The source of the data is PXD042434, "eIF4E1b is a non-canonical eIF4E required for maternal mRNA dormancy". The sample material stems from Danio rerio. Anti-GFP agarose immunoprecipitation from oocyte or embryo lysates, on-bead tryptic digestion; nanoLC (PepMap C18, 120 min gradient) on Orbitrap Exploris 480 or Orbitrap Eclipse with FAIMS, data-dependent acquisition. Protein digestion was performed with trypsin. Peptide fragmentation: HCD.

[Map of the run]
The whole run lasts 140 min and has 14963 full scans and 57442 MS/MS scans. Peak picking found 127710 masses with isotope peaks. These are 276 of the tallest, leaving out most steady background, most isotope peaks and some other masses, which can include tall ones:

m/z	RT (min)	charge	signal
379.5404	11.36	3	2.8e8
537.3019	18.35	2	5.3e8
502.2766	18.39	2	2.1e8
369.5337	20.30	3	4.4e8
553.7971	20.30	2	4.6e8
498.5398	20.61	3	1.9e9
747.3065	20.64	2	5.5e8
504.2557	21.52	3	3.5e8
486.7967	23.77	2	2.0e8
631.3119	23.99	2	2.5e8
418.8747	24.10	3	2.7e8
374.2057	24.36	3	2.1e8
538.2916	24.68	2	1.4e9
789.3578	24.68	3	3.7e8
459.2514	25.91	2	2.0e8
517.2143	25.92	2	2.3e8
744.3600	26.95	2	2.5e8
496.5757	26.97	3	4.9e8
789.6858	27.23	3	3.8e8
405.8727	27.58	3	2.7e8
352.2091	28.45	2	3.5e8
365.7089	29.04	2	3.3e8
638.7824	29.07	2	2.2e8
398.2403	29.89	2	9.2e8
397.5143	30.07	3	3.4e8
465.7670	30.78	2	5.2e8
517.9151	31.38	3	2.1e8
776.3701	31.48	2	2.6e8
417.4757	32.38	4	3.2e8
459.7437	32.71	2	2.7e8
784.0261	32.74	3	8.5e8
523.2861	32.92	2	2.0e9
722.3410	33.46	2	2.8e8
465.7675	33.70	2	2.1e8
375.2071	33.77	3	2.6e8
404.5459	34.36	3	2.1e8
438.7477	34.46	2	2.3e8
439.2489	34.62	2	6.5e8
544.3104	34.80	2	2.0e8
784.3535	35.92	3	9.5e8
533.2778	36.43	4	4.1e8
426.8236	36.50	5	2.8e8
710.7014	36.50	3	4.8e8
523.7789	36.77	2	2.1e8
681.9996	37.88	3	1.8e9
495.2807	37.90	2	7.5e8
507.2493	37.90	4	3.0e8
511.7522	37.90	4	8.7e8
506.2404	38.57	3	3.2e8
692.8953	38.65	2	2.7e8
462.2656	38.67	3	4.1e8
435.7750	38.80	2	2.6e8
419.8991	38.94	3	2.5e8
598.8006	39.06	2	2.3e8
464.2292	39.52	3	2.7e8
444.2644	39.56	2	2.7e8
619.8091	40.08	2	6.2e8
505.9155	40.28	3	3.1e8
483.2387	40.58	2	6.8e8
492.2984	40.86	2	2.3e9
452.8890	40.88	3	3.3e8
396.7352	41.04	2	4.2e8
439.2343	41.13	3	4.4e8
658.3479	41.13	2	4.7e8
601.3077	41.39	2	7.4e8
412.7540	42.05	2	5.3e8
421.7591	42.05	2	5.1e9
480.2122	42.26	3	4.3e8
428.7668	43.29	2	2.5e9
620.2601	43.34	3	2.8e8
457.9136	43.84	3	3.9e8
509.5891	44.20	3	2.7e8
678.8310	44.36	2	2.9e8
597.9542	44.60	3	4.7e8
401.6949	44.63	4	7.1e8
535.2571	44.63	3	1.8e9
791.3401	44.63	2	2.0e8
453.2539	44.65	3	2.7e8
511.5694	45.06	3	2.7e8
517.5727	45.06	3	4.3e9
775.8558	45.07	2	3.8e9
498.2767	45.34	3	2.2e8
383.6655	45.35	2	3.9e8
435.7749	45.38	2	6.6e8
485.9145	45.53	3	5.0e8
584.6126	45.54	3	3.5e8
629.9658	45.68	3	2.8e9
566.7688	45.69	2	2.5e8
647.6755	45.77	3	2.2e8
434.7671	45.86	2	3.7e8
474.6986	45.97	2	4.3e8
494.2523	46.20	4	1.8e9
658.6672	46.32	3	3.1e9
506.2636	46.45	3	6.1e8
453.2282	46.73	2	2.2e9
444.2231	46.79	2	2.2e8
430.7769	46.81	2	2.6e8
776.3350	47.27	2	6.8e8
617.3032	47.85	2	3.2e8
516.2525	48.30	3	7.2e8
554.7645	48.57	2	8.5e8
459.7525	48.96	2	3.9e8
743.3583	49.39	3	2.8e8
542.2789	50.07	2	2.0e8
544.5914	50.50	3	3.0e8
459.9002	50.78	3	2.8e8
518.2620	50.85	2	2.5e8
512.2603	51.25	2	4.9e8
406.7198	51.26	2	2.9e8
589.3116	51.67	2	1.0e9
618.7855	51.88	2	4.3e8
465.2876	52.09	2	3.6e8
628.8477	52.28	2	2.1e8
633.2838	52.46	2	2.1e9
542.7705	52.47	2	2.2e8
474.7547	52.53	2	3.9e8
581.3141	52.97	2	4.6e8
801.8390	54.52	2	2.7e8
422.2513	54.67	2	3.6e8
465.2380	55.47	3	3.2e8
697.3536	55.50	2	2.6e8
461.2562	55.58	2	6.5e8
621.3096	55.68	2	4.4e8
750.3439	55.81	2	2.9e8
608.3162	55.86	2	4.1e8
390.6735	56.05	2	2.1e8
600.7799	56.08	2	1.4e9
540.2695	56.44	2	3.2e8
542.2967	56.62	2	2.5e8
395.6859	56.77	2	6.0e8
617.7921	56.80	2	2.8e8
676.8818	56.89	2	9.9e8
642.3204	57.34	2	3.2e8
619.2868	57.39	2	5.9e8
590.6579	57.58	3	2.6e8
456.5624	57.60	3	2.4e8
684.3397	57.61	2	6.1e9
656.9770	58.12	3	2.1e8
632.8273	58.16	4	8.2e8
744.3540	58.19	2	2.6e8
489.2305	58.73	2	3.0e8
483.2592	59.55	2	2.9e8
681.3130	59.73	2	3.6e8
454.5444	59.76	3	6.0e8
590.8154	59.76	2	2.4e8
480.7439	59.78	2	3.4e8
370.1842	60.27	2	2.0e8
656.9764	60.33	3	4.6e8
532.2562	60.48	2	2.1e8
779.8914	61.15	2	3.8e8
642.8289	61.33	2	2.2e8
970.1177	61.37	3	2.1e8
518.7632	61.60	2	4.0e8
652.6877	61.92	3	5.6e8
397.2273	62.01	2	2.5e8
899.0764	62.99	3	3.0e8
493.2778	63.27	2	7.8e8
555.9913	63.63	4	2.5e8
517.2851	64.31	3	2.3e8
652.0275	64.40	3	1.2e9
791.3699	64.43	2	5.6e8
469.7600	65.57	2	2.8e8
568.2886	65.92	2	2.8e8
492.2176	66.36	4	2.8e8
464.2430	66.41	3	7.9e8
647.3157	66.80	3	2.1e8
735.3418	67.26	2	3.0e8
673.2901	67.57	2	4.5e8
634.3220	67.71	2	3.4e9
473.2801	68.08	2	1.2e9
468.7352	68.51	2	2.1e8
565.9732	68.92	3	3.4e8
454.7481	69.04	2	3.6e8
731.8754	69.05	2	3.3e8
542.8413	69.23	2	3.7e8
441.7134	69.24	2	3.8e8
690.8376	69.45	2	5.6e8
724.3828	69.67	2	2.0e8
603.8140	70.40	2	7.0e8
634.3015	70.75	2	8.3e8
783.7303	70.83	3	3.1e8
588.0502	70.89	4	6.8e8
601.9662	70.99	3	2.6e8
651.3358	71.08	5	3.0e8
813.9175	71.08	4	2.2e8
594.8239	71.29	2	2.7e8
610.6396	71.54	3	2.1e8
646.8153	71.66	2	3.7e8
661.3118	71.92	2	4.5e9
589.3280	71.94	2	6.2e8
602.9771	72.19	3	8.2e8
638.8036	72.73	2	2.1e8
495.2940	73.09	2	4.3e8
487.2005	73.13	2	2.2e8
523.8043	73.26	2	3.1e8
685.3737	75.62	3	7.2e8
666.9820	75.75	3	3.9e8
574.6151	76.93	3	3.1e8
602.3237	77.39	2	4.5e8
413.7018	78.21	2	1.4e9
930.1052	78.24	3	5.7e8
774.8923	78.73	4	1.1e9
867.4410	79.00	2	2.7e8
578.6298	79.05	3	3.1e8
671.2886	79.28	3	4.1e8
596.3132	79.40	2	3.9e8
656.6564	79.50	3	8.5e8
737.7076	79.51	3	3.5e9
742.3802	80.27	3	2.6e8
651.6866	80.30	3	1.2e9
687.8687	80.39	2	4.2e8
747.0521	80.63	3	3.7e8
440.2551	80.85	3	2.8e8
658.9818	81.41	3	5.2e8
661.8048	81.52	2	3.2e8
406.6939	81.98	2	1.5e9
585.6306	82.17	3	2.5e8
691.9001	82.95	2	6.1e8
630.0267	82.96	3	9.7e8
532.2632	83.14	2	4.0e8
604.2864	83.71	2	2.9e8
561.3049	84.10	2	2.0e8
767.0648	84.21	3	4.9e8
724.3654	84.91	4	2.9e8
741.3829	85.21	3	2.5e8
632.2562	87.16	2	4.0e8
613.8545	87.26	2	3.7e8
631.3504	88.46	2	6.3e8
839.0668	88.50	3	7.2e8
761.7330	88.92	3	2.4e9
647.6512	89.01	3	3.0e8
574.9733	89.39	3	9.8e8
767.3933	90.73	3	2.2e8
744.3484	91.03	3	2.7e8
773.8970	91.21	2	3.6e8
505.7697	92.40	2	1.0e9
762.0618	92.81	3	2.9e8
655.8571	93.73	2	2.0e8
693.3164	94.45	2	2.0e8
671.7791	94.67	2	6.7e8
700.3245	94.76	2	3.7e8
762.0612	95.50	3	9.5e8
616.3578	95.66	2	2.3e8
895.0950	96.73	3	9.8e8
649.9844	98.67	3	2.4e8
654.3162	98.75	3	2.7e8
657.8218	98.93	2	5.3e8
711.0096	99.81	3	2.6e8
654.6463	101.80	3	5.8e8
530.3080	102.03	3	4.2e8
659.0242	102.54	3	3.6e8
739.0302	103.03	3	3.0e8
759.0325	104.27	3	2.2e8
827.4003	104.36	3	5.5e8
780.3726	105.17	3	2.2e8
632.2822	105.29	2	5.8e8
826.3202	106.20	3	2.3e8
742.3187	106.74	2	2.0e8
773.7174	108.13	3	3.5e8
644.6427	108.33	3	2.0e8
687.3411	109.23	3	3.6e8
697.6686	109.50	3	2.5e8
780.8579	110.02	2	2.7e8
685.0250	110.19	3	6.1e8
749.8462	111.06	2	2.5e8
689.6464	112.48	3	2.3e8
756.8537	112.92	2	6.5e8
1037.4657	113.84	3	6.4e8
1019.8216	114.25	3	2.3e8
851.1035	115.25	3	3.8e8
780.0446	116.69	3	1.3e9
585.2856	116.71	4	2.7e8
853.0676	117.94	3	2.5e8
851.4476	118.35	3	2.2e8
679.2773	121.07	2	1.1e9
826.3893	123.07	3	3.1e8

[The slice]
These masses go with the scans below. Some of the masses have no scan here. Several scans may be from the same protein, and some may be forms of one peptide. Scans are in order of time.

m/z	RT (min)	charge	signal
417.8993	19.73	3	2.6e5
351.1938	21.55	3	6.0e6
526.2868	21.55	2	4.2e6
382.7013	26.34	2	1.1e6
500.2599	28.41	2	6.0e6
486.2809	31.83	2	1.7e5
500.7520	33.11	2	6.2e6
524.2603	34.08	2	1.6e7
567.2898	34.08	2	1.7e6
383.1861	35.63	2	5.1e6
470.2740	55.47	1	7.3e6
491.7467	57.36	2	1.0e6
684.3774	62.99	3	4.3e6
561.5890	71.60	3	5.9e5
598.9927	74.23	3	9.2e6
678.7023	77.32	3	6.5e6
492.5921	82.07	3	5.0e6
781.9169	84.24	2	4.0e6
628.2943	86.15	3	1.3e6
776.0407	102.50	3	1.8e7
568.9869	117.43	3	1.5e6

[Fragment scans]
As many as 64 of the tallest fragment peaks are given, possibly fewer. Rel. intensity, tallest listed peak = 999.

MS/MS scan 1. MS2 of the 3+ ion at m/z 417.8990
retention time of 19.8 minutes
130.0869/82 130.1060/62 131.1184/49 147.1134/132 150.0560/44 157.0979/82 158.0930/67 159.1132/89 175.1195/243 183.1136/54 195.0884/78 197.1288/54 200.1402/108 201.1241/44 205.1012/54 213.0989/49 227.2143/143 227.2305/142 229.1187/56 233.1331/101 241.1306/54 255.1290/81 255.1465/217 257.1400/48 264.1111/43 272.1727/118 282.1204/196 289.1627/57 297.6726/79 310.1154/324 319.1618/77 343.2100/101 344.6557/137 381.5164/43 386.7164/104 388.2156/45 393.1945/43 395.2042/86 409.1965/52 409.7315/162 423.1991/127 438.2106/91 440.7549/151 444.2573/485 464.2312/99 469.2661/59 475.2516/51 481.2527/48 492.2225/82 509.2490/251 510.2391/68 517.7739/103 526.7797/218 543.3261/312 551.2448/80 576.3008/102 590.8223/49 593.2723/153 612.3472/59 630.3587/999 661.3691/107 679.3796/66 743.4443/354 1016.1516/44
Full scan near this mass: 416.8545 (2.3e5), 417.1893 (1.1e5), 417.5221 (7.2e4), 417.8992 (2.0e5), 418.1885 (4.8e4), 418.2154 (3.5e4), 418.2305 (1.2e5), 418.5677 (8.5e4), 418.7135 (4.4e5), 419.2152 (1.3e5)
Ranking: {"AKN(+0.98)GHLSVTAPR": "99%"}
Explained peaks:
mz,ion
630.3587,y6
444.2573,y4
743.4443,y7
310.1154,internal N(+0.98)GH
543.3261,y5
509.2490,b5
175.1195,y1
526.7797,y10 2+
255.1465,y2-NH3
440.7549,y8 2+
423.1991,internal N(+0.98)GHL
272.1727,y2
200.1402,b2
517.7739,y10-H2O 2+
343.2100,y3
438.2106,internal KN(+0.98)GH
395.2042,internal GHLS
492.2225,b5-NH3
255.1290,b5 2+
195.0884,internal GH
158.0930,y1-NH3
612.3472,y6-H2O
469.2661,y9 2+
183.1136,b2-NH3
590.8223,y11 2+
481.2527,a5
201.1241,internal LS

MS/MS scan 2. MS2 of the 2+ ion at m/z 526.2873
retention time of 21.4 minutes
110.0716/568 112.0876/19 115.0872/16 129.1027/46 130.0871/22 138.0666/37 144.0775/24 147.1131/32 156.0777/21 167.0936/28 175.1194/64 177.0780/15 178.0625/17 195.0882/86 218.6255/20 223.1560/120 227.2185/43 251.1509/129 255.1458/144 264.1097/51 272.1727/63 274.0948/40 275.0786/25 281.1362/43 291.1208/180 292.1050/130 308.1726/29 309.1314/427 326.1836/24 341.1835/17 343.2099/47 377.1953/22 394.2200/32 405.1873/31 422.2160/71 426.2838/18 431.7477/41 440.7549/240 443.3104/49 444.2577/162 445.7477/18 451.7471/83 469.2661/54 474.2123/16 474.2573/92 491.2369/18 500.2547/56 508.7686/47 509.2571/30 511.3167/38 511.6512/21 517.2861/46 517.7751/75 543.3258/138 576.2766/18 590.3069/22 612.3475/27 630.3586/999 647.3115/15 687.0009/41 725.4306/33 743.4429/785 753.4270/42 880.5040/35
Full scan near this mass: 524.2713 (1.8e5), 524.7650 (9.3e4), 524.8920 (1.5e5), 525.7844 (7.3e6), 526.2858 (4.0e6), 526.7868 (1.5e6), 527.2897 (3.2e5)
Against scan 1, this peptide measures about 200.12 Da lighter. The peaks in common include that scan's y2, y3, y4, y5, y6, y7, y8 2+ and y9 2+. Shifted by that mass: scan 1's b5 to 309.1314 (b3 here).
Ranking: {"NGHLSVTAPR": "99%"}
Explained peaks:
mz,ion
630.3586,y6
743.4429,y7
110.0716,immonium H
309.1314,b3
440.7549,y8 2+
291.1208,b3-H2O
444.2577,y4
255.1458,y2-NH3
543.3258,y5
292.1050,b3-NH3
251.1509,internal HL
223.1560,internal HL-CO
195.0882,internal GH
517.7751,prec-NH3 2+
422.2160,b4
175.1194,y1
272.1727,y2
469.2661,y9 2+
343.2099,y3
517.2861,prec-H2O 2+
281.1362,a3
431.7477,y8-H2O 2+
880.5040,y8
725.4306,y7-H2O
394.2200,a4
405.1873,b4-NH3
308.1726,internal GHL
167.0936,internal GH-CO
612.3475,y6-H2O
144.0775,a2
326.1836,y3-NH3
590.3069,b6-H2O
112.0876,immonium R-NH3
491.2369,b5-H2O

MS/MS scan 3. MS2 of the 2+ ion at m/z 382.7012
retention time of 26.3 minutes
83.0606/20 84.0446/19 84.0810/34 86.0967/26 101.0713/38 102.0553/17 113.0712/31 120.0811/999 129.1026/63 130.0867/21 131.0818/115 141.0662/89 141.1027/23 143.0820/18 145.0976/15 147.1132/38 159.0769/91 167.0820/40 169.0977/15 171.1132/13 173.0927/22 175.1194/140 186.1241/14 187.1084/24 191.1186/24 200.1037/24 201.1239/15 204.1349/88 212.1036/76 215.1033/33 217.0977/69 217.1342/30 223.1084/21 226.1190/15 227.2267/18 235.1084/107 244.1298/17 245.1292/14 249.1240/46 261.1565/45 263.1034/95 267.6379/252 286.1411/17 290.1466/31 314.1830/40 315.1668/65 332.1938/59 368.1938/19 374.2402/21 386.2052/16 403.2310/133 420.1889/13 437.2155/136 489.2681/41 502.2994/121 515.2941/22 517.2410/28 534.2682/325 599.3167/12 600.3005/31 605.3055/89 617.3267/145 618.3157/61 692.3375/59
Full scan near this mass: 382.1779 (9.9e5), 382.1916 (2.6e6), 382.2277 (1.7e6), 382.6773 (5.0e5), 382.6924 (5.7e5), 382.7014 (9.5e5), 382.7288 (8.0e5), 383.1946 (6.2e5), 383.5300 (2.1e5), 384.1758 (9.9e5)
Ranking: {"FDVAQGK": "99%"}
Explained peaks:
mz,ion
120.0811,immonium F
617.3267,y6
403.2310,y4
502.2994,y5
235.1084,a2
263.1034,b2
204.1349,y2
315.1668,y3-NH3
129.1026,y1-H2O
332.1938,y3
314.1830,y3-H2O
101.0713,immonium Q
147.1132,y1
84.0810,immonium K-NH3
215.1033,internal DV
600.3005,y6-NH3
200.1037,internal AQ
187.1084,y2-NH3
130.0867,y1-NH3
84.0446,immonium Q-NH3
286.1411,internal DVA
386.2052,y4-NH3
186.1241,y2-H2O
171.1132,internal VA
599.3167,y6-H2O
Likely co-fragmented peptide: ASAPFDR [z=2] - b2 159.0769, y1 175.1194, y2 290.1466, y3 437.2155, y4 534.2682, y5 605.3055, y6 692.3375

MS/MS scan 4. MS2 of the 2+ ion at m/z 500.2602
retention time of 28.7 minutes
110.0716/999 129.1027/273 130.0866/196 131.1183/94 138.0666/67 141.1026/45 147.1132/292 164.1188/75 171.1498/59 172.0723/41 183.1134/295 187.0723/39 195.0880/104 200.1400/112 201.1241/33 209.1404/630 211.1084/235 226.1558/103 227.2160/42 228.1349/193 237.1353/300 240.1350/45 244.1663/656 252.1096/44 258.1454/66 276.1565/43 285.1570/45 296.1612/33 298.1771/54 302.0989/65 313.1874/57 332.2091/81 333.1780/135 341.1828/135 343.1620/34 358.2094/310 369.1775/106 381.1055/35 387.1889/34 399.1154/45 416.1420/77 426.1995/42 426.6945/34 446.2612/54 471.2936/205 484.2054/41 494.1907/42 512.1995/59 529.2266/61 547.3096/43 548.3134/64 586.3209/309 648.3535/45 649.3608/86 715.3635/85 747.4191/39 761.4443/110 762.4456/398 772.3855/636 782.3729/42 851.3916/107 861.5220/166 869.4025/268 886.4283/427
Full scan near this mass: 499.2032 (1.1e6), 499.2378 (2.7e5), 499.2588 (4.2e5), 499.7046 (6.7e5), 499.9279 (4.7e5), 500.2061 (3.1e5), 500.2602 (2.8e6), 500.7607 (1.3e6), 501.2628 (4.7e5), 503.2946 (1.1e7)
Ranking: {"LNGEDINPK": "99%"}
Explained peaks:
mz,ion
244.1663,y2
772.3855,y7
886.4283,y8
358.2094,y3
586.3209,y5
147.1132,y1
129.1027,y1-H2O
869.4025,y8-NH3
211.1084,b2-NH3
471.2936,y4
130.0866,y1-NH3
228.1349,b2
341.1828,y3-NH3
200.1400,a2
226.1558,y2-H2O
715.3635,y6
416.1420,internal NGED
302.0989,internal GED
529.2266,b5
512.1995,b5-NH3
285.1570,b3
172.0723,internal NG
187.0723,internal GE
343.1620,internal DIN

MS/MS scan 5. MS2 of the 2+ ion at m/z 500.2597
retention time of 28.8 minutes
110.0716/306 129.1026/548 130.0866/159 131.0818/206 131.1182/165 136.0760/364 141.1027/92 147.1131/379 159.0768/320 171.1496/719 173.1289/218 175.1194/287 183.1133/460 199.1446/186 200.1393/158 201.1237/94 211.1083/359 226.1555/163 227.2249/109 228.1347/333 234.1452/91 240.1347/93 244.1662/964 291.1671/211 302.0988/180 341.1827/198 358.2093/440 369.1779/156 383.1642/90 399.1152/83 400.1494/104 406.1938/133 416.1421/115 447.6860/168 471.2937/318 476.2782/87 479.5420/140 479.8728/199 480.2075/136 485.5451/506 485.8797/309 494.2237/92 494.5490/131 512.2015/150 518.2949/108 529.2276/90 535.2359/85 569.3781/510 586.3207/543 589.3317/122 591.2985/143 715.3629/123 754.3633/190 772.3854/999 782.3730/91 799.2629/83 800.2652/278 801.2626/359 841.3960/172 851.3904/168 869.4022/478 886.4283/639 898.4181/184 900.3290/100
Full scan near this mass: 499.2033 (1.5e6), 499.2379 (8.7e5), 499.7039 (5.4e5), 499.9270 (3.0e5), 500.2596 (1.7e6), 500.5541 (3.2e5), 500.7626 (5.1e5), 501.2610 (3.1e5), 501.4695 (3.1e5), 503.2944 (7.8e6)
Same precursor as scan 4 and at about the same time. The peaks in common include that scan's y1, y2, y3, y4, y5, y6, y7 and y8.
Ranking: {"LNGEDINPK": "99%"}
Explained peaks:
mz,ion
772.3854,y7
244.1662,y2
886.4283,y8
129.1026,y1-H2O
586.3207,y5
869.4022,y8-NH3
358.2093,y3
147.1131,y1
211.1083,b2-NH3
228.1347,b2
471.2937,y4
341.1827,y3-NH3
302.0988,internal GED
226.1555,y2-H2O
130.0866,y1-NH3
200.1393,a2
512.2015,b5-NH3
715.3629,y6
416.1421,internal NGED
529.2276,b5

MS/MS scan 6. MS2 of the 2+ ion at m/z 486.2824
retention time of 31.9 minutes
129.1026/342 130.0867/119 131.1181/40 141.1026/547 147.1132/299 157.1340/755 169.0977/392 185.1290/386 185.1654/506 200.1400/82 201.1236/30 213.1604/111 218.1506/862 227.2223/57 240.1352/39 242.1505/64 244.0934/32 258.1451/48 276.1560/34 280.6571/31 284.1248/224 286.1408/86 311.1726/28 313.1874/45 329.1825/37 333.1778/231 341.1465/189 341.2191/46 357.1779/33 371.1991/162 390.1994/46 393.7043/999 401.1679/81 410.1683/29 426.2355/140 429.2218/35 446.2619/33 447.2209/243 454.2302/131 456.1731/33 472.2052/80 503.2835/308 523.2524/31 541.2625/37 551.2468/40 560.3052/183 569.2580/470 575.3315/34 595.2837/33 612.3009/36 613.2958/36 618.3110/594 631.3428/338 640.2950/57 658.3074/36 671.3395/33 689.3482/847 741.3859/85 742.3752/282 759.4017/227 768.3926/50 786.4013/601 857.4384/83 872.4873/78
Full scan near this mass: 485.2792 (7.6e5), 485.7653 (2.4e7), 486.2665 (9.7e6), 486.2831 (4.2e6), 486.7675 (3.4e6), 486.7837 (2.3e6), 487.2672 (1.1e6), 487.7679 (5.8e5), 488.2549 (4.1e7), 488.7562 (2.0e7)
Ranking: {"VLQALGNEK": "99%"}
Explained peaks:
mz,ion
185.1654,a2
129.1026,y1-H2O
631.3428,y6
147.1132,y1
742.3752,y7-NH3
447.2209,y4
759.4017,y7
560.3052,y5
371.1991,y7-H2O 2+
130.0867,y1-NH3
213.1604,b2
741.3859,y7-H2O
872.4873,y8
242.1505,internal ALG
258.1451,y2-H2O
341.2191,b3
390.1994,y3
313.1874,internal LQA
276.1560,y2
280.6571,y5 2+
Likely co-fragmented peptide: IAPADGIDAK [z=2] - b2 185.1290, y2 218.1506, y3 333.1778, y4 446.2619, y5 503.2835, y6 618.3110, y7 689.3482, y8 786.4013, y9 857.4384

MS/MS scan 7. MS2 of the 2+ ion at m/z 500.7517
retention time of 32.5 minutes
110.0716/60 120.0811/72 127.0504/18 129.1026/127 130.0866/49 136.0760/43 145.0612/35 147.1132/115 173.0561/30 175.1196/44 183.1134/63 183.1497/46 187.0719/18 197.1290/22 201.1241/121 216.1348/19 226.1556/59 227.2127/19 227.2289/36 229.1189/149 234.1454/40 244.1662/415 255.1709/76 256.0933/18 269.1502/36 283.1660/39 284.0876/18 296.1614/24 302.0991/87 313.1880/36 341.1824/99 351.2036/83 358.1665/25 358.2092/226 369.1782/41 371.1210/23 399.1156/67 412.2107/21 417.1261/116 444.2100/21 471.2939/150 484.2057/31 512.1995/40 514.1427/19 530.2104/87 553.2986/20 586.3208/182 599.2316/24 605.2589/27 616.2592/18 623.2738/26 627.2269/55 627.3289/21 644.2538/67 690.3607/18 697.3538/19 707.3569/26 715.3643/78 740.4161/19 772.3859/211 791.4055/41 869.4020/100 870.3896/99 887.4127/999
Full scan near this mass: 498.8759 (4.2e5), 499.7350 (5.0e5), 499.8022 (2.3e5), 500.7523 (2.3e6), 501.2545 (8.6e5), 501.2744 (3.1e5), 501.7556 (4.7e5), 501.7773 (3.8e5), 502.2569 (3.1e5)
Against scan 4, this peptide measures about 0.98 Da heavier. Recurring here: that scan's y1, y2, y3, y4, y5, y6 and y7. Moved by the same mass: scan 4's b2 to 229.1189, b5 to 530.2104, y8 to 887.4127.
Ranking: {"LN(+0.98)GEDINPK": "99%"}
Explained peaks:
mz,ion
887.4127,y8
244.1662,y2
358.2092,y3
772.3859,y7
586.3208,y5
471.2939,y4
229.1189,b2
129.1026,y1-H2O
201.1241,a2
417.1261,internal N(+0.98)GED
147.1132,y1
869.4020,y8-H2O
341.1824,y3-NH3
870.3896,y8-NH3
530.2104,b5
302.0991,internal N(+0.98)GE
715.3643,y6
226.1556,y2-H2O
130.0866,y1-NH3
512.1995,b5-H2O
145.0612,internal N(+0.98)G-CO
173.0561,internal N(+0.98)G
444.2100,y8 2+
697.3538,y6-H2O
284.0876,internal N(+0.98)GE-H2O
187.0719,internal GE

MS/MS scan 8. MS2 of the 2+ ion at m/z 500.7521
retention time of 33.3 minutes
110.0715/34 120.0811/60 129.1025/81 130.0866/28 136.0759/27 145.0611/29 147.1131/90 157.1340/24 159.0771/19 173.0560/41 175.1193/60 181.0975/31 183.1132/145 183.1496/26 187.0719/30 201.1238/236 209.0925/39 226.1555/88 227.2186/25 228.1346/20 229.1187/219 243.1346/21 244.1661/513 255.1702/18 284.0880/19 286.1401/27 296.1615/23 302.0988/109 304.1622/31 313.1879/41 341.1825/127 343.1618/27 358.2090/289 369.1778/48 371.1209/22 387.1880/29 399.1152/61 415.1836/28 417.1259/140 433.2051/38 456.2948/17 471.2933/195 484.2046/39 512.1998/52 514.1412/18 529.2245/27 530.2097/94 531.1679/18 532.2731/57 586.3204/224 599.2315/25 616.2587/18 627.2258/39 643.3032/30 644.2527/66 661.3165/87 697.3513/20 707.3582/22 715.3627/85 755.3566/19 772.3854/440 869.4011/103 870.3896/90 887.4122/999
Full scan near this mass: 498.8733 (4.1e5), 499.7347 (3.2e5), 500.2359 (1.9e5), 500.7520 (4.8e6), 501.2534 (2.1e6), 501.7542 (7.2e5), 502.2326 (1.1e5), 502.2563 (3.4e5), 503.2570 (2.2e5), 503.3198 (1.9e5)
Same precursor as scan 7. Recurring here: scan 7's y1, y2, y3, y4, y5, y6, y7 and y8.
Ranking: {"LN(+0.98)GEDINPK": "99%"}
Explained peaks:
mz,ion
887.4122,y8
244.1661,y2
772.3854,y7
358.2090,y3
201.1238,a2
586.3204,y5
229.1187,b2
471.2933,y4
417.1259,internal N(+0.98)GED
341.1825,y3-NH3
302.0988,internal N(+0.98)GE
869.4011,y8-H2O
530.2097,b5
870.3896,y8-NH3
147.1131,y1
226.1555,y2-H2O
715.3627,y6
129.1025,y1-H2O
512.1998,b5-H2O
173.0560,internal N(+0.98)G
187.0719,internal GE
145.0611,internal N(+0.98)G-CO
387.1880,a4
415.1836,b4
130.0866,y1-NH3
343.1618,internal DIN
286.1401,b3
228.1346,internal IN
697.3513,y6-H2O
755.3566,y7-NH3
159.0771,internal GE-CO
284.0880,internal N(+0.98)GE-H2O

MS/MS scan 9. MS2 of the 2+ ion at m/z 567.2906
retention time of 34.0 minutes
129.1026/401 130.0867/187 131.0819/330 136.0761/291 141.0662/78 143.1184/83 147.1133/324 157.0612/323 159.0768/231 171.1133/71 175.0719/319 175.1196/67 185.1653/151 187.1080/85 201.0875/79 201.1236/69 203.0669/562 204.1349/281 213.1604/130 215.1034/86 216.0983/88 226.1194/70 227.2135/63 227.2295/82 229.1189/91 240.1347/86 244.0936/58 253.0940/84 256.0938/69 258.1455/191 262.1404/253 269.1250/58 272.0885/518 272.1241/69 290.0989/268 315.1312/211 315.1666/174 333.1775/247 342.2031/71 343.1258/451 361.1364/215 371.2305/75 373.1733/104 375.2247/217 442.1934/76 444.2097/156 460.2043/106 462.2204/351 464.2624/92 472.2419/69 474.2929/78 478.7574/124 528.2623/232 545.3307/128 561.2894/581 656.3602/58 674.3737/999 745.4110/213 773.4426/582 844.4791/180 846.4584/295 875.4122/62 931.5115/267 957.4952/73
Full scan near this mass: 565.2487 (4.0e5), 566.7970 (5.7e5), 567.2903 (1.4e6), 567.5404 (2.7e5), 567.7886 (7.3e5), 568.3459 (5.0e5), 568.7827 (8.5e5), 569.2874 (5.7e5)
Ranking: {"SDSAVIVEEGK": "99%"}
Explained peaks:
mz,ion
674.3737,y6
773.4426,y7
561.2894,y5
203.0669,b2
272.0885,b3-H2O
343.1258,b4-H2O
129.1026,y1-H2O
462.2204,y4
131.0819,internal SA-CO
147.1133,y1
175.0719,a2
204.1349,y2
290.0989,b3
931.5115,y9
333.1775,y3
159.0768,internal SA
361.1364,b4
258.1455,internal SAV
130.0867,y1-NH3
844.4791,y8
315.1666,y3-H2O
444.2097,y4-H2O
185.1653,internal VI-CO
213.1604,internal VI
460.2043,b5
373.1733,internal DSAV
229.1189,internal VE
240.1347,internal SAV-H2O
187.1080,y2-NH3
143.1184,internal AV-CO
141.0662,internal SA-H2O
442.1934,b5-H2O
371.2305,internal SAVI
171.1133,internal AV
342.2031,internal IVE
201.1236,internal VE-CO
656.3602,y6-H2O

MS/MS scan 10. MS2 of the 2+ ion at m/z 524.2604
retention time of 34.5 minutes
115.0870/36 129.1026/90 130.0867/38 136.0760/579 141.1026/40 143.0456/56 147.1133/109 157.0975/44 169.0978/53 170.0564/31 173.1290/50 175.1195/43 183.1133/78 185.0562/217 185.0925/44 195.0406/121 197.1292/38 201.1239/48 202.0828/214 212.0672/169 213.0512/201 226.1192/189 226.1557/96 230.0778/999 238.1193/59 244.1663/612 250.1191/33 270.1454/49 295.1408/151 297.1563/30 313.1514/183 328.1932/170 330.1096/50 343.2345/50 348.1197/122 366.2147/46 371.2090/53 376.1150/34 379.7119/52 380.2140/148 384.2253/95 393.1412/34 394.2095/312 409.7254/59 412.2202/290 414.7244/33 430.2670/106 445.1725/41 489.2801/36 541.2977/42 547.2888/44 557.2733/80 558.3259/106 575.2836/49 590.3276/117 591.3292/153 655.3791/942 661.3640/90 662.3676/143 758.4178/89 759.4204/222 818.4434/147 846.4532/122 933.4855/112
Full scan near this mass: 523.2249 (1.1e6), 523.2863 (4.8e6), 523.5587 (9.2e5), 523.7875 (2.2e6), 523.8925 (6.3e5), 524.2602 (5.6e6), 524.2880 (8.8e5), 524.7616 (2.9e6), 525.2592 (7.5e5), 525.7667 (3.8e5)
Ranking: {"DNYPQSVPK": "99%"}
Explained peaks:
mz,ion
230.0778,b2
655.3791,y6
244.1663,y2
136.0760,immonium Y
412.2202,internal PQSV
202.0828,a2
213.0512,b2-NH3
226.1192,internal PQ
313.1514,internal PQS
328.1932,y6 2+
212.0672,b2-H2O
295.1408,internal PQS-H2O
818.4434,y7
147.1133,y1
558.3259,y5
430.2670,y4
226.1557,y2-H2O
129.1026,y1-H2O
409.7254,y7 2+
343.2345,y3
541.2977,y5-NH3
197.1292,internal VP
130.0867,y1-NH3
393.1412,b3
376.1150,b3-NH3
Likely co-fragmented peptide: LSSPATLNSR [z=2] - y1 175.1195, b2 201.1239, y4 489.2801, y5 590.3276, y6 661.3640, y7 758.4178

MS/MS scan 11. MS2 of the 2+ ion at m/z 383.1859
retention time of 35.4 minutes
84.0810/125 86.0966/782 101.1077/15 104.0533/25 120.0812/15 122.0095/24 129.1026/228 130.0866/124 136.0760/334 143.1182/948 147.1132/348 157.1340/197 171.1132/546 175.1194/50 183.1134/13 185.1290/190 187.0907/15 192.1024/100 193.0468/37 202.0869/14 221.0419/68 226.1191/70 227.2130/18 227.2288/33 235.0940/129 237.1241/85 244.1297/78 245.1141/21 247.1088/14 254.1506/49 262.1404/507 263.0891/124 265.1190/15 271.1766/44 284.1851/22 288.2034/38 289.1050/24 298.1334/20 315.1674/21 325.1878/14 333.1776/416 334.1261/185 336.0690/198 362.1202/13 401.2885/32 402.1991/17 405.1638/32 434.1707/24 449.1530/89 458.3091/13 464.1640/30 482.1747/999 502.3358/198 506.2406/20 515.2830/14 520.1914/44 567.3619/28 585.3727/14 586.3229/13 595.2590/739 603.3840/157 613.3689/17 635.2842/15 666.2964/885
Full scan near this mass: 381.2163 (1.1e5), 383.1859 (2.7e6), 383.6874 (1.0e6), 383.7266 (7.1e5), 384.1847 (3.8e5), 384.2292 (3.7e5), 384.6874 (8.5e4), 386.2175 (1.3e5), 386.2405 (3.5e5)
Ranking: {"VAIC[+45.9877]ADK": "90%"}
Explained peaks:
mz,ion
482.1747,y4
143.1182,a2
666.2964,y6
86.0966,immonium L/I
595.2590,y5
171.1132,b2
262.1404,y2
333.1776,y3
147.1132,y1
129.1026,y1-H2O
336.0690,internal C[+45.9877]AD
157.1340,internal AI-CO
185.1290,internal AI
334.1261,internal AIC[+45.9877]
235.0940,internal IC[+45.9877]-CO
84.0810,immonium K-NH3
130.0866,y1-NH3
263.0891,internal IC[+45.9877]
449.1530,internal IC[+45.9877]AD
244.1297,y2-H2O
221.0419,internal C[+45.9877]A
193.0468,internal C[+45.9877]A-CO
405.1638,internal AIC[+45.9877]A
464.1640,y4-H2O
245.1141,y2-NH3
315.1674,y3-H2O
298.1334,y5 2+
101.1077,immonium K

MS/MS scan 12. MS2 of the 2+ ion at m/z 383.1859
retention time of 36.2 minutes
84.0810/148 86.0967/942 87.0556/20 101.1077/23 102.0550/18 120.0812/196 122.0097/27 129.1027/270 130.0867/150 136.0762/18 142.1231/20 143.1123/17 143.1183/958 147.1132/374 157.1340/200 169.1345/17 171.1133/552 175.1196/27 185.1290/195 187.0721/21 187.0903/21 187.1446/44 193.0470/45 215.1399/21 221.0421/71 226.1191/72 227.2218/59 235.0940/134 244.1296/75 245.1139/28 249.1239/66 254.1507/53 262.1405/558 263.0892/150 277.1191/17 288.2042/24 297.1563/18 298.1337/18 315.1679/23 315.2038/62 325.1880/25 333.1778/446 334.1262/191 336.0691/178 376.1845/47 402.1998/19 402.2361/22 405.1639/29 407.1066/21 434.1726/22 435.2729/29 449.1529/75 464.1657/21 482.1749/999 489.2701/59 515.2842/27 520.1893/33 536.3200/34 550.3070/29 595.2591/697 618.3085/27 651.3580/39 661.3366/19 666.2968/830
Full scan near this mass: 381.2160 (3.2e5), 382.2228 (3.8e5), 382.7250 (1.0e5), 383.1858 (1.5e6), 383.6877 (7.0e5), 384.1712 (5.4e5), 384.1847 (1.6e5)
The same precursor as scan 11. Recurring here: that scan's b2, y1, y2, y3, y4, y5, y5 2+ and y6.
Ranking: {"VAIC[+45.9877]ADK": "90%"}
Explained peaks:
mz,ion
482.1749,y4
143.1183,a2
86.0967,immonium L/I
666.2968,y6
595.2591,y5
262.1405,y2
171.1133,b2
333.1778,y3
147.1132,y1
129.1027,y1-H2O
157.1340,internal AI-CO
185.1290,internal AI
334.1262,internal AIC[+45.9877]
336.0691,internal C[+45.9877]AD
263.0892,internal IC[+45.9877]
130.0867,y1-NH3
84.0810,immonium K-NH3
235.0940,internal IC[+45.9877]-CO
244.1296,y2-H2O
449.1529,internal IC[+45.9877]AD
221.0421,internal C[+45.9877]A
193.0470,internal C[+45.9877]A-CO
405.1639,internal AIC[+45.9877]A
245.1139,y2-NH3
101.1077,immonium K
315.1679,y3-H2O
187.0721,internal AD
464.1657,y4-H2O
298.1337,y5 2+

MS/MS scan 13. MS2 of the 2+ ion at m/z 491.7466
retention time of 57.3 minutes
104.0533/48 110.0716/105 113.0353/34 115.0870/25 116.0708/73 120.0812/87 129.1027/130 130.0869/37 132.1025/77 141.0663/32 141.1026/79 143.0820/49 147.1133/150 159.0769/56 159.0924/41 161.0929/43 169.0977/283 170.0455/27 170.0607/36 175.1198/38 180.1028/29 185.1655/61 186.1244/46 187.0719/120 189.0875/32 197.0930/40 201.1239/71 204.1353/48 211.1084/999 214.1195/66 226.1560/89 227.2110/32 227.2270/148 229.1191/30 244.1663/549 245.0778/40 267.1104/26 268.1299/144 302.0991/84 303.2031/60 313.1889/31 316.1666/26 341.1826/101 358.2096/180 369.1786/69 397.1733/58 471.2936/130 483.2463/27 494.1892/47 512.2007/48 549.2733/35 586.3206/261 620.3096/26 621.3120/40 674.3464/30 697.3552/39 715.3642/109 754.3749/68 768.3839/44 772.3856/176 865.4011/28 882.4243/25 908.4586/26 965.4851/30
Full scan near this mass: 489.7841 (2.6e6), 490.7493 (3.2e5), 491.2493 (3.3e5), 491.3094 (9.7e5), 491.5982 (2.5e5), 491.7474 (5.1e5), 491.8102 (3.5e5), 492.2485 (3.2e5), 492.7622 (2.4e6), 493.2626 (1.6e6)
Relative to scan 5, the neutral mass is about 17.03 Da lighter. Recurring here: scan 5's y1, y2, y3, y4, y5, y6 and y7. Shifted by that mass: scan 5's b2 to 211.1084, b5 to 512.2007.
Ranking: {"LN(-17.03)GEDINPK": "75%"}
Explained peaks:
mz,ion
211.1084,b2
244.1663,y2
586.3206,y5
358.2096,y3
772.3856,y7
147.1133,y1
268.1299,b3
471.2936,y4
129.1027,y1-H2O
187.0719,internal GE
715.3642,y6
341.1826,y3-NH3
226.1560,y2-H2O
302.0991,internal GED
201.1239,internal DI-CO
369.1786,a4
754.3749,y7-H2O
397.1733,b4
159.0769,internal GE-CO
512.2007,b5
494.1892,b5-H2O
245.0778,internal ED
697.3552,y6-H2O
130.0869,y1-NH3
229.1191,internal DI

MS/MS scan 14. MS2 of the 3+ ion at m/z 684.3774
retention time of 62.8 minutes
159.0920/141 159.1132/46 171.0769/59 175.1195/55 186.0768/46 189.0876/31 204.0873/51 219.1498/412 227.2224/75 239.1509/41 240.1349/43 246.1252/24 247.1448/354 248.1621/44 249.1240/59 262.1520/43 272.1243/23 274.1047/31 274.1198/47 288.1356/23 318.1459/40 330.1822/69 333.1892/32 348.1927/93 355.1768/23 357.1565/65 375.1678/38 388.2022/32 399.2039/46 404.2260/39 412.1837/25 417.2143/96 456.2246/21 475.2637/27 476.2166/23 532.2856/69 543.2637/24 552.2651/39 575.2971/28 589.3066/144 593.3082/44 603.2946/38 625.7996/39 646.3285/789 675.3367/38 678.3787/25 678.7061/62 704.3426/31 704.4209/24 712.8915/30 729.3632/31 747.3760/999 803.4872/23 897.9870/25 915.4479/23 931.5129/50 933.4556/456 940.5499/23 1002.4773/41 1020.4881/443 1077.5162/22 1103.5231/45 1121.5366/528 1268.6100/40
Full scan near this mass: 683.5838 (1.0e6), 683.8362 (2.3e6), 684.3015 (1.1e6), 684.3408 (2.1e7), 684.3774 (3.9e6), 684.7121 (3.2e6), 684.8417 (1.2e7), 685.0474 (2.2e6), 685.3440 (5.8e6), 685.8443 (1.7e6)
Ranking: {"QKGDVVLQNEHVIETLTK": "90%"}
Explained peaks:
mz,ion
678.7061,prec-NH3 3+
248.1621,y2
240.1349,b2-NH3
239.1509,b2-H2O
712.8915,y12 2+
678.3787,prec-H2O 3+
897.9870,y16 2+
412.1837,b4-NH3
704.4209,y6
803.4872,y7
940.5499,y8
Likely co-fragmented peptide: VFTSWTGGGAAASR [z=2] - y1 175.1195, b2 247.1448, y2 262.1520, y3 333.1892, b3 348.1927, y4 404.2260, y5 475.2637, y6 532.2856, y7 589.3066, y8 646.3285, y9 747.3760, y10 933.4556, y11 1020.4881, y12 1121.5366, y13 1268.6100

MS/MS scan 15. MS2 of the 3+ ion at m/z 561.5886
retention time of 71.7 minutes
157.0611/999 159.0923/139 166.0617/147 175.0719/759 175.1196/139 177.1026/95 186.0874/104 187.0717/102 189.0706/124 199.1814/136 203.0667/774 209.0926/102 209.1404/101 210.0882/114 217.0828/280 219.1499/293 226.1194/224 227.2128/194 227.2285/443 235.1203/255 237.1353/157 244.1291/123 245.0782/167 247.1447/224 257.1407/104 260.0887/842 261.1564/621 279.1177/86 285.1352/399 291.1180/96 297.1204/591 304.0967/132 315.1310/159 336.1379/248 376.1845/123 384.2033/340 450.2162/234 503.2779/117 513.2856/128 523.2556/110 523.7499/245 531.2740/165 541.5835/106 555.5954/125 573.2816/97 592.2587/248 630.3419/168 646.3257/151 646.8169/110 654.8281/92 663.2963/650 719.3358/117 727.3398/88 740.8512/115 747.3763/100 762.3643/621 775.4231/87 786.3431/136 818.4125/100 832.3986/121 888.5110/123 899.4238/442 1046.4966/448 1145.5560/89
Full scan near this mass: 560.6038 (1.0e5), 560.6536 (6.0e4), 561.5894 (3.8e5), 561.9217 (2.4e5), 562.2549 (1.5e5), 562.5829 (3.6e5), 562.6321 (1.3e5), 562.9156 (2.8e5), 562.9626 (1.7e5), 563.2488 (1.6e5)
Ranking: {"SDGMFVFHVASEDNK": "99%"}
Explained peaks:
mz,ion
260.0887,b3
203.0667,b2
175.0719,a2
663.2963,y6
261.1564,y2
762.3643,y7
1046.4966,y9
899.4238,y8
285.1352,internal FH
384.2033,internal VFH
219.1499,internal FV-CO
217.0828,internal SE
336.1379,internal GMF
592.2587,y5
523.7499,y9 2+
450.2162,y8 2+
247.1447,internal FV
245.0782,internal ED
531.2740,internal FVFH
237.1353,internal HV
304.0967,internal DGM
189.0706,internal GM
244.1291,y2-NH3
376.1845,y3
740.8512,y13 2+
646.8169,y11 2+
257.1407,internal FH-CO
209.1404,internal HV-CO
573.2816,y10 2+
1145.5560,y10
279.1177,internal MF

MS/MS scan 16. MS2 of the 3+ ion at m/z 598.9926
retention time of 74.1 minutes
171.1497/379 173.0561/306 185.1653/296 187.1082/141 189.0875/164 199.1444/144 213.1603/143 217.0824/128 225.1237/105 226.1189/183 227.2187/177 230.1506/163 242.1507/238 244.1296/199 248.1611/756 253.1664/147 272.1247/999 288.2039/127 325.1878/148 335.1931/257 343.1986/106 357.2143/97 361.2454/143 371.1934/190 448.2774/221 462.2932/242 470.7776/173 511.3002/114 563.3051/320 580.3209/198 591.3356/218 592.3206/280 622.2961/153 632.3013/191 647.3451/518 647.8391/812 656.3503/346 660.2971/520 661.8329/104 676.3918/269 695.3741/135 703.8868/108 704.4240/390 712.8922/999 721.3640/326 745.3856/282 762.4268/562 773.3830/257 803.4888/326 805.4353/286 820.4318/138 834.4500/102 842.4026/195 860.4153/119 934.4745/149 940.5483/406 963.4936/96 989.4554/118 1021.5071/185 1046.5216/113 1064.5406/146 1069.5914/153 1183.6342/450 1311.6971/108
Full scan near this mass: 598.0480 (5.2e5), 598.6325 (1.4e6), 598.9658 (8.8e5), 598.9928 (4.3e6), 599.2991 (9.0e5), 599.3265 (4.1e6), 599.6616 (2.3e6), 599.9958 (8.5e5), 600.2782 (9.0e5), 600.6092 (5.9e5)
Against scan 14, the neutral mass is about 256.15 Da lighter. Recurring here: that scan's y2, y6, y7, y8 and y12 2+.
Ranking: {"GDVVLQNEHVIETLTK": "99%"}
Explained peaks:
mz,ion
272.1247,b3
712.8922,y12 2+
647.8391,y11-NH3 2+
248.1611,y2
762.4268,y13 2+
647.3451,y11-H2O 2+
1183.6342,y10
940.5483,y8
704.4240,y6
171.1497,internal VV-CO
656.3503,y11 2+
803.4888,y7
173.0561,b2
185.1653,internal VL-CO
592.3206,y10 2+
462.2932,y4
242.1507,internal LQ
591.3356,y5
244.1296,a3
371.1934,b4
470.7776,y8 2+
230.1506,y2-H2O
1069.5914,y9
199.1444,internal VV
361.2454,y3
213.1603,internal VL
1311.6971,y11
703.8868,y12-H2O 2+
343.1986,a4

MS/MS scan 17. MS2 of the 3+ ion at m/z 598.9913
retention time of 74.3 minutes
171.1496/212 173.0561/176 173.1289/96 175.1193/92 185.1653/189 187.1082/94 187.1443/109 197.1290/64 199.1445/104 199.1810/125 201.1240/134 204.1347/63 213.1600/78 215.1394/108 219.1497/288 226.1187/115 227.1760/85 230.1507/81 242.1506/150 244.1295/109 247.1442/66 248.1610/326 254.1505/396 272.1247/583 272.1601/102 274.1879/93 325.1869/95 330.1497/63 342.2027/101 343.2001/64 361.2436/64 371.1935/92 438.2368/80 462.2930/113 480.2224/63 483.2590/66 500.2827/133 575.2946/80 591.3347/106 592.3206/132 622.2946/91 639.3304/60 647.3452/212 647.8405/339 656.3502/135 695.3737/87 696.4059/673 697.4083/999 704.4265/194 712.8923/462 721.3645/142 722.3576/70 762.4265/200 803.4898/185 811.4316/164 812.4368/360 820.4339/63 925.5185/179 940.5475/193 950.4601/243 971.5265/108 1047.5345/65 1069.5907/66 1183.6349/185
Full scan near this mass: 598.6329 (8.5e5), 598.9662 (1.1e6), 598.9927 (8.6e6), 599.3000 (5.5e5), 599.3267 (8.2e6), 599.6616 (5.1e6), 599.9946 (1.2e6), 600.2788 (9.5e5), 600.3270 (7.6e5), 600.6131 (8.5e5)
Same precursor as scan 16 and at about the same time. Shared peaks include scan 16's y7, y8, y9, y10, y10 2+, y11 2+, y12 2+ and y13 2+.
Ranking: {"GDVVLQNEHVIETLTK": "99%"}
Explained peaks:
mz,ion
272.1247,b3
712.8923,y12 2+
647.8405,y11-NH3 2+
248.1610,y2
647.3452,y11-H2O 2+
762.4265,y13 2+
704.4265,y6
940.5475,y8
803.4898,y7
1183.6349,y10
173.0561,b2
656.3502,y11 2+
592.3206,y10 2+
462.2930,y4
244.1295,a3
591.3347,y5
342.2027,internal VIE
371.1935,b4
230.1507,y2-H2O
1069.5907,y9
361.2436,y3
343.2001,a4
480.2224,internal NEHV

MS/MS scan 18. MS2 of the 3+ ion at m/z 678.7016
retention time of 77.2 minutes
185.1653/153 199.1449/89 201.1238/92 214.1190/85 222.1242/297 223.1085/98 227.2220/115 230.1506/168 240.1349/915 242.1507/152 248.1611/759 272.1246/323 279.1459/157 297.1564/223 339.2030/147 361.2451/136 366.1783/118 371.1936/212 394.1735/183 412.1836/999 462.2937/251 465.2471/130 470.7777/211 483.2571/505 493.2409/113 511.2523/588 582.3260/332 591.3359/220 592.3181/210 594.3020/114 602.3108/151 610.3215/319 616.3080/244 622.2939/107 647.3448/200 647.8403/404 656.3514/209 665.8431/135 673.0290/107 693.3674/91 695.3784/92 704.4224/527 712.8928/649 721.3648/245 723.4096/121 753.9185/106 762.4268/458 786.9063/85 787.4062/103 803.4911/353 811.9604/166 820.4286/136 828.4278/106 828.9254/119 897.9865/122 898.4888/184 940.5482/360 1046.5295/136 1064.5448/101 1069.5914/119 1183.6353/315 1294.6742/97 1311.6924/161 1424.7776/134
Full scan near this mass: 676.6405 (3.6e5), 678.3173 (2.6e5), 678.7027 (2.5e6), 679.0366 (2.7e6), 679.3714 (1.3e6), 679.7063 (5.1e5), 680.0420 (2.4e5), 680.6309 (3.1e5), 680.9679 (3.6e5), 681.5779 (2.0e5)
Relative to scan 14, this peptide measures about 17.03 Da lighter. Shared peaks include that scan's y2, y6, y7, y8, y12 2+ and y16 2+.
Ranking: {"(-17.03)-QKGDVVLQNEHVIETLTK": "99%"}
Explained peaks:
mz,ion
412.1836,b4
240.1349,b2
248.1611,y2
712.8928,y12 2+
511.2523,b5
704.4224,y6
483.2571,b9 2+
762.4268,y13 2+
647.8403,y11-NH3 2+
940.5482,y8
803.4911,y7
582.3260,a6
272.1246,internal GDV
610.3215,b6
1183.6353,y10
222.1242,b2-H2O
462.2937,y4
616.3080,b11 2+
297.1564,b3
591.3359,y5
371.1936,internal GDVV
470.7777,y8 2+
592.3181,y10 2+
656.3514,y11 2+
647.3448,y11-H2O 2+
898.4888,y16 2+ 13C
394.1735,b4-H2O
230.1506,y2-H2O
811.9604,y14 2+
1311.6924,y11
279.1459,b3-H2O
242.1507,internal LQ
361.2451,y3
665.8431,b12 2+
1424.7776,y12
897.9865,y16 2+
723.4096,b7
828.9254,b15-H2O 2+ 13C
1069.5914,y9
366.1783,internal EHV
493.2409,b5-H2O
673.0290,prec-NH3 3+
828.4278,b15-H2O 2+
753.9185,y13-NH3 2+
787.4062,b14 2+ 13C
223.1085,b2-NH3
1294.6742,y11-NH3
199.1449,internal VV
786.9063,b14 2+

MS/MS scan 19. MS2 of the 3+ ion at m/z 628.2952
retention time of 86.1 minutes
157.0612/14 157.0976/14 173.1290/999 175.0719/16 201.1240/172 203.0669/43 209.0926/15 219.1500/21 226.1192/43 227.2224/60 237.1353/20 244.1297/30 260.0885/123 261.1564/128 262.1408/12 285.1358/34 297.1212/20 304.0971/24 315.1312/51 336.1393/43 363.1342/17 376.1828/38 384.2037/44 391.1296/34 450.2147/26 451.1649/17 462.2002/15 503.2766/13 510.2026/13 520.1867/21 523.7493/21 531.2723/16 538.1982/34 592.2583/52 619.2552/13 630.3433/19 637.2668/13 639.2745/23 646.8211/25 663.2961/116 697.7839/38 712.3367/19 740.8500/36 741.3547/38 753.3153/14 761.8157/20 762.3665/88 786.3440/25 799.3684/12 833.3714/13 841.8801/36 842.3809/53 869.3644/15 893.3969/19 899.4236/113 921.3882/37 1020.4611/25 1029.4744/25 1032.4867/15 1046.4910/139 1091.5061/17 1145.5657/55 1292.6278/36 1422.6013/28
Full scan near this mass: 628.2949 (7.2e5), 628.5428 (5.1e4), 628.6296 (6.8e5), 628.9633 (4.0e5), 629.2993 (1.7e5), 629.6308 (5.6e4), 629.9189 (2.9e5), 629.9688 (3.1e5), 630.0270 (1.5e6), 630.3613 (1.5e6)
Relative to scan 15, this peptide measures about 200.12 Da heavier. Recurring here: scan 15's y7, y8, y8 2+, y9, y9 2+, y10, y11 2+ and y13 2+.
Ranking: {"SLSDGMFVFHVASEDNK": "99%"}
Explained peaks:
mz,ion
173.1290,a2
201.1240,b2
1046.4910,y9
261.1564,y2
260.0885,internal SDG
663.2961,y6
899.4236,y8
762.3665,y7
1145.5657,y10
842.3809,y15 2+ 13C
592.2583,y5
384.2037,internal VFH
203.0669,internal SD
336.1393,internal GMF
376.1828,y3
741.3547,y13 2+ 13C
1292.6278,y11
841.8801,y15 2+
740.8500,y13 2+
285.1358,internal FH
391.1296,internal SDGM
244.1297,y2-NH3
450.2147,y8 2+
646.8211,y11 2+
1029.4744,y9-NH3
304.0971,internal DGM
523.7493,y9 2+
237.1353,internal HV
712.3367,y12 2+
451.1649,internal DGMF
175.0719,internal SD-CO
531.2723,internal FVFH
833.3714,y15-NH3 2+

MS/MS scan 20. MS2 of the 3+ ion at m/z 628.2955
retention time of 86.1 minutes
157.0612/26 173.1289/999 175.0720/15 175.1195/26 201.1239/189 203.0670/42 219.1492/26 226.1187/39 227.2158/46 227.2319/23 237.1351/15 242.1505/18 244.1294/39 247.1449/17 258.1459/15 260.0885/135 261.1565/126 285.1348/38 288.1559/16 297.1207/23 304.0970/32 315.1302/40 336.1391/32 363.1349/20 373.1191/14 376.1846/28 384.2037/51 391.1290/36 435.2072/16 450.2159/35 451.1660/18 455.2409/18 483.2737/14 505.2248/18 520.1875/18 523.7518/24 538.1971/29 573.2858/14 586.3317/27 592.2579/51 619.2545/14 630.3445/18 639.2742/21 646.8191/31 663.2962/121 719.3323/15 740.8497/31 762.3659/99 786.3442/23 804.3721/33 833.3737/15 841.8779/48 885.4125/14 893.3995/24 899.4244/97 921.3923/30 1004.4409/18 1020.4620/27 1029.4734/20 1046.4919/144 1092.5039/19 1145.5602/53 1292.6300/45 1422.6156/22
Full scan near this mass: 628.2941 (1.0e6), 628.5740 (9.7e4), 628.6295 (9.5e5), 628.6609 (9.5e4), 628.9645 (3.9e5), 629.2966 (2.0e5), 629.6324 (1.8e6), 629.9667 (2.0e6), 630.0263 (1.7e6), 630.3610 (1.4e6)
The same precursor as scan 19 and at about the same time. Recurring here: that scan's y8 2+, y9, y9 2+, y10, y11, y11 2+, y13 2+ and y15 2+.
Ranking: {"SLSDGMFVFHVASEDNK": "99%"}
Explained peaks:
mz,ion
173.1289,a2
201.1239,b2
1046.4919,y9
260.0885,internal SDG
261.1565,y2
663.2962,y6
762.3659,y7
899.4244,y8
1145.5602,y10
592.2579,y5
384.2037,internal VFH
841.8779,y15 2+
1292.6300,y11
203.0670,internal SD
244.1294,y2-NH3
285.1348,internal FH
391.1290,internal SDGM
450.2159,y8 2+
304.0970,internal DGM
336.1391,internal GMF
740.8497,y13 2+
646.8191,y11 2+
376.1846,y3
219.1492,internal FV-CO
523.7518,y9 2+
1029.4734,y9-NH3
505.2248,y4
455.2409,internal FHVA
451.1660,internal DGMF
247.1449,internal FV
288.1559,b3
435.2072,internal GMFV
175.0720,internal SD-CO
258.1459,internal VAS
833.3737,y15-NH3 2+
237.1351,internal HV
573.2858,y10 2+
483.2737,internal VFHV

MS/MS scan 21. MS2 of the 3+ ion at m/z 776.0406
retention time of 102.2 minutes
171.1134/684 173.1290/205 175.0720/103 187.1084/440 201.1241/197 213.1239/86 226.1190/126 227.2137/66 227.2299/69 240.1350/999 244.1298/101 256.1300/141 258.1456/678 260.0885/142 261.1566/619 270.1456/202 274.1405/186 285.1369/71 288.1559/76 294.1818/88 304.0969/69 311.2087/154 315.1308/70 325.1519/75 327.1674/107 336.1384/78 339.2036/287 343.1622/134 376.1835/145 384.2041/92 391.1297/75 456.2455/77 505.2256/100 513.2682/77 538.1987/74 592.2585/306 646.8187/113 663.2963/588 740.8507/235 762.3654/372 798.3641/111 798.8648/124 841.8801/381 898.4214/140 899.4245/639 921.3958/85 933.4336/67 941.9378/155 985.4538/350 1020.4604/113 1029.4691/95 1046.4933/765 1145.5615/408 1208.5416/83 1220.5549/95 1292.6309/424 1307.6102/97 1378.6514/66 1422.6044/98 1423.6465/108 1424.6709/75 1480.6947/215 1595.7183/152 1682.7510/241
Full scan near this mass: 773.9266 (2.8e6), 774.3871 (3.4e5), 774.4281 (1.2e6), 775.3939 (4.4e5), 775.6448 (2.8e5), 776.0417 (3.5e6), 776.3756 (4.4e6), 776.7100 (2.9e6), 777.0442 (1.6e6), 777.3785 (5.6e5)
Relative to scan 20, the neutral mass is about 443.24 Da heavier. Shared peaks include scan 20's y7, y8, y9, y10, y11, y11 2+, y13 2+ and y15 2+.
Ranking: {"GISVSSLSDGMFVFHVASEDNK": "99%"}
Explained peaks:
mz,ion
240.1350,b3-H2O
1046.4933,y9
171.1134,b2
258.1456,b3
899.4245,y8
261.1566,y2
663.2963,y6
187.1084,internal SV
1292.6309,y11
1145.5615,y10
841.8801,y15 2+
762.3654,y7
985.4538,y18 2+
592.2585,y5
339.2036,b4-H2O
1682.7510,y15
740.8507,y13 2+
1480.6947,y13
173.1290,internal IS-CO
270.1456,internal SSL-H2O
201.1241,internal IS
274.1405,internal SVS
941.9378,y17 2+
1595.7183,y14
376.1835,y3
260.0885,internal SDG
256.1300,internal SVS-H2O
898.4214,y16 2+
798.8648,y14 2+ 13C
646.8187,y11 2+
798.3641,y14 2+
175.0720,internal SS
244.1298,y2-NH3
505.2256,y4
1029.4691,y9-NH3
384.2041,internal VFH
336.1384,internal GMF
513.2682,b6-H2O
288.1559,internal SSL
391.1297,internal SDGM
285.1369,internal FH
304.0969,internal DGM
933.4336,y17-NH3 2+

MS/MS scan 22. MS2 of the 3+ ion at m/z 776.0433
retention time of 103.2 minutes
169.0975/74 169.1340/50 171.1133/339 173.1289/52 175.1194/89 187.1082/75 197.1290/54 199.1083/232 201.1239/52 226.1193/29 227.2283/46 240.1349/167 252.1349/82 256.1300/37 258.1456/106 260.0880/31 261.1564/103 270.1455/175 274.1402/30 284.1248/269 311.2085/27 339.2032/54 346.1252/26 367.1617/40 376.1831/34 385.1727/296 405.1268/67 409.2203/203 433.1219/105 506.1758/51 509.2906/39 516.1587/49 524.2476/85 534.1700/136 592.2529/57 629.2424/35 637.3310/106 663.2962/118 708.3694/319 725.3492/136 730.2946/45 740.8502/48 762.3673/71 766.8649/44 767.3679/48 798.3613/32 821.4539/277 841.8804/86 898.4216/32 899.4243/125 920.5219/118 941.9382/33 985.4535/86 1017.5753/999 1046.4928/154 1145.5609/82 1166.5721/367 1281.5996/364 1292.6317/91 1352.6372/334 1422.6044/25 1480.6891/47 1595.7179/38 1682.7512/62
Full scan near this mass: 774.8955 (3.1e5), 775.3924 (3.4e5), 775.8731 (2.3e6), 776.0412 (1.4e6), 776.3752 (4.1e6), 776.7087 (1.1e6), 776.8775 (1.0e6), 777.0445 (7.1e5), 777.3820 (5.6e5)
The same precursor as scan 21. Shared peaks include scan 21's y13 2+, y14, y14 2+, y15, y15 2+, y16 2+, y17 2+ and y18 2+.
Ranking: {"GISVSSLSDGMFVFHVASEDNK": "99%"}
Explained peaks:
mz,ion
171.1133,b2
240.1349,b3-H2O
1046.4928,y9
899.4243,y8
663.2962,y6
258.1456,b3
261.1564,y2
1292.6317,y11
841.8804,y15 2+
985.4535,y18 2+
1145.5609,y10
762.3673,y7
1682.7512,y15
592.2529,y5
339.2032,b4-H2O
740.8502,y13 2+
1480.6891,y13
1595.7179,y14
256.1300,internal SVS-H2O
376.1831,y3
941.9382,y17 2+
798.3613,y14 2+
898.4216,y16 2+
260.0880,internal SDG
274.1402,internal SVS

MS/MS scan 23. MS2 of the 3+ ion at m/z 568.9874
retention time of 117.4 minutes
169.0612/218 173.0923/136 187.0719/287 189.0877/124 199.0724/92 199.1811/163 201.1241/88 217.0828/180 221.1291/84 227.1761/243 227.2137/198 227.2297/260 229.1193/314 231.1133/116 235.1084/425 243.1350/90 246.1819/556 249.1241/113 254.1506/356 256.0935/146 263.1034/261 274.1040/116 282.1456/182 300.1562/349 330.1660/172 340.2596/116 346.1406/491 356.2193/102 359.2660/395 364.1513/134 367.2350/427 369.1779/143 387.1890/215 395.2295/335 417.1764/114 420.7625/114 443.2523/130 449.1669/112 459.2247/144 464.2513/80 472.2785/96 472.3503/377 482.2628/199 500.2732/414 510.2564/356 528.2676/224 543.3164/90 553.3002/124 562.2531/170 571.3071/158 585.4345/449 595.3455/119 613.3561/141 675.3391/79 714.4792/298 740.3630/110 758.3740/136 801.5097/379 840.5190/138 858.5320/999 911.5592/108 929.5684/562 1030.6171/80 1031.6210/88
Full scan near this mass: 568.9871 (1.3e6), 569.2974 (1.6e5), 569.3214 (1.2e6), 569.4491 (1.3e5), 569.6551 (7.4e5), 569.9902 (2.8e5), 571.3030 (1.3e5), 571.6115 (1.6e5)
Ranking: {"EGIIDFTAGSELLIVK": "99%"}
Explained peaks:
mz,ion
858.5320,y8
929.5684,y9
246.1819,y2
346.1406,internal DFT-H2O
585.4345,y5
235.1084,internal DF-CO
500.2732,a5
359.2660,y3
801.5097,y7
472.3503,y4
510.2564,b5-H2O
300.1562,b3
395.2295,b4-H2O
229.1193,internal ID
714.4792,y6
187.0719,b2
263.1034,internal DF
227.1761,internal II
528.2676,b5
169.0612,b2-H2O
387.1890,internal GSEL
282.1456,b3-H2O
217.0828,internal SE
330.1660,internal SEL
199.1811,internal II-CO
256.0935,internal GSE-H2O
840.5190,y8-H2O
758.3740,b7-H2O
173.0923,internal TA
364.1513,internal DFT
443.2523,internal SELL
189.0877,internal SE-CO
231.1133,internal FT-H2O
274.1040,internal GSE
340.2596,internal LLI
420.7625,y8-H2O 2+
249.1241,internal FT
911.5592,y9-H2O
356.2193,internal ELL
199.0724,internal SE-H2O
243.1350,internal EL
1031.6210,y10 13C
201.1241,internal ID-CO
221.1291,internal FT-CO
1030.6171,y10
675.3391,b6

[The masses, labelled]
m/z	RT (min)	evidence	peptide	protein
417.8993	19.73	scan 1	AKN(+0.98)GHLSVTAPR	myo1cb
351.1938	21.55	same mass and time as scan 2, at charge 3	NGHLSVTAPR	myo1cb
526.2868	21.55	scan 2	NGHLSVTAPR	myo1cb
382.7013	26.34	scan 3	FDVAQGK	myo1cb
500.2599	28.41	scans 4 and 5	LNGEDINPK	myo1cb
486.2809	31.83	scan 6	VLQALGNEK	myo1cb
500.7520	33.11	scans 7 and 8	LN(+0.98)GEDINPK	myo1cb
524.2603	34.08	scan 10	DNYPQSVPK	myo1cb
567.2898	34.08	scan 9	SDSAVIVEEGK	myo1cb
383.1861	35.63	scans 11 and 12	VAIC[+45.9877]ADK	myo1cb
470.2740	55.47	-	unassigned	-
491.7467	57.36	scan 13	LN(-17.03)GEDINPK (uncertain)	myo1cb, if the peptide is right
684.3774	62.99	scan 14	QKGDVVLQNEHVIETLTK	myo1cb
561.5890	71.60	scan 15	SDGMFVFHVASEDNK	myo1cb
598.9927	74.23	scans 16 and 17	GDVVLQNEHVIETLTK	myo1cb
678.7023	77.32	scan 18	(-17.03)-QKGDVVLQNEHVIETLTK	myo1cb
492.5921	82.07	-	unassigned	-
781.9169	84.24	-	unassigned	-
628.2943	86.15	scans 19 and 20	SLSDGMFVFHVASEDNK	myo1cb
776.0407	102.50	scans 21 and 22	GISVSSLSDGMFVFHVASEDNK	myo1cb
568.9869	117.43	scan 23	EGIIDFTAGSELLIVK	myo1cb

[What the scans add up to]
- Scans 1, 2, 3, 4, 5, 6, 7, 8, 9, 10, 11, 12, 14, 15, 16, 17, 18, 19, 20, 21, 22 and 23: 14 peptides of Unconventional myosin-Ic (myo1cb, A0A286Y9H2). These scans cover residues 892-900, 907-924, 950-960, 972-1018 and 1031-1065 of its 1069 residues. Scan 13 may belong here too.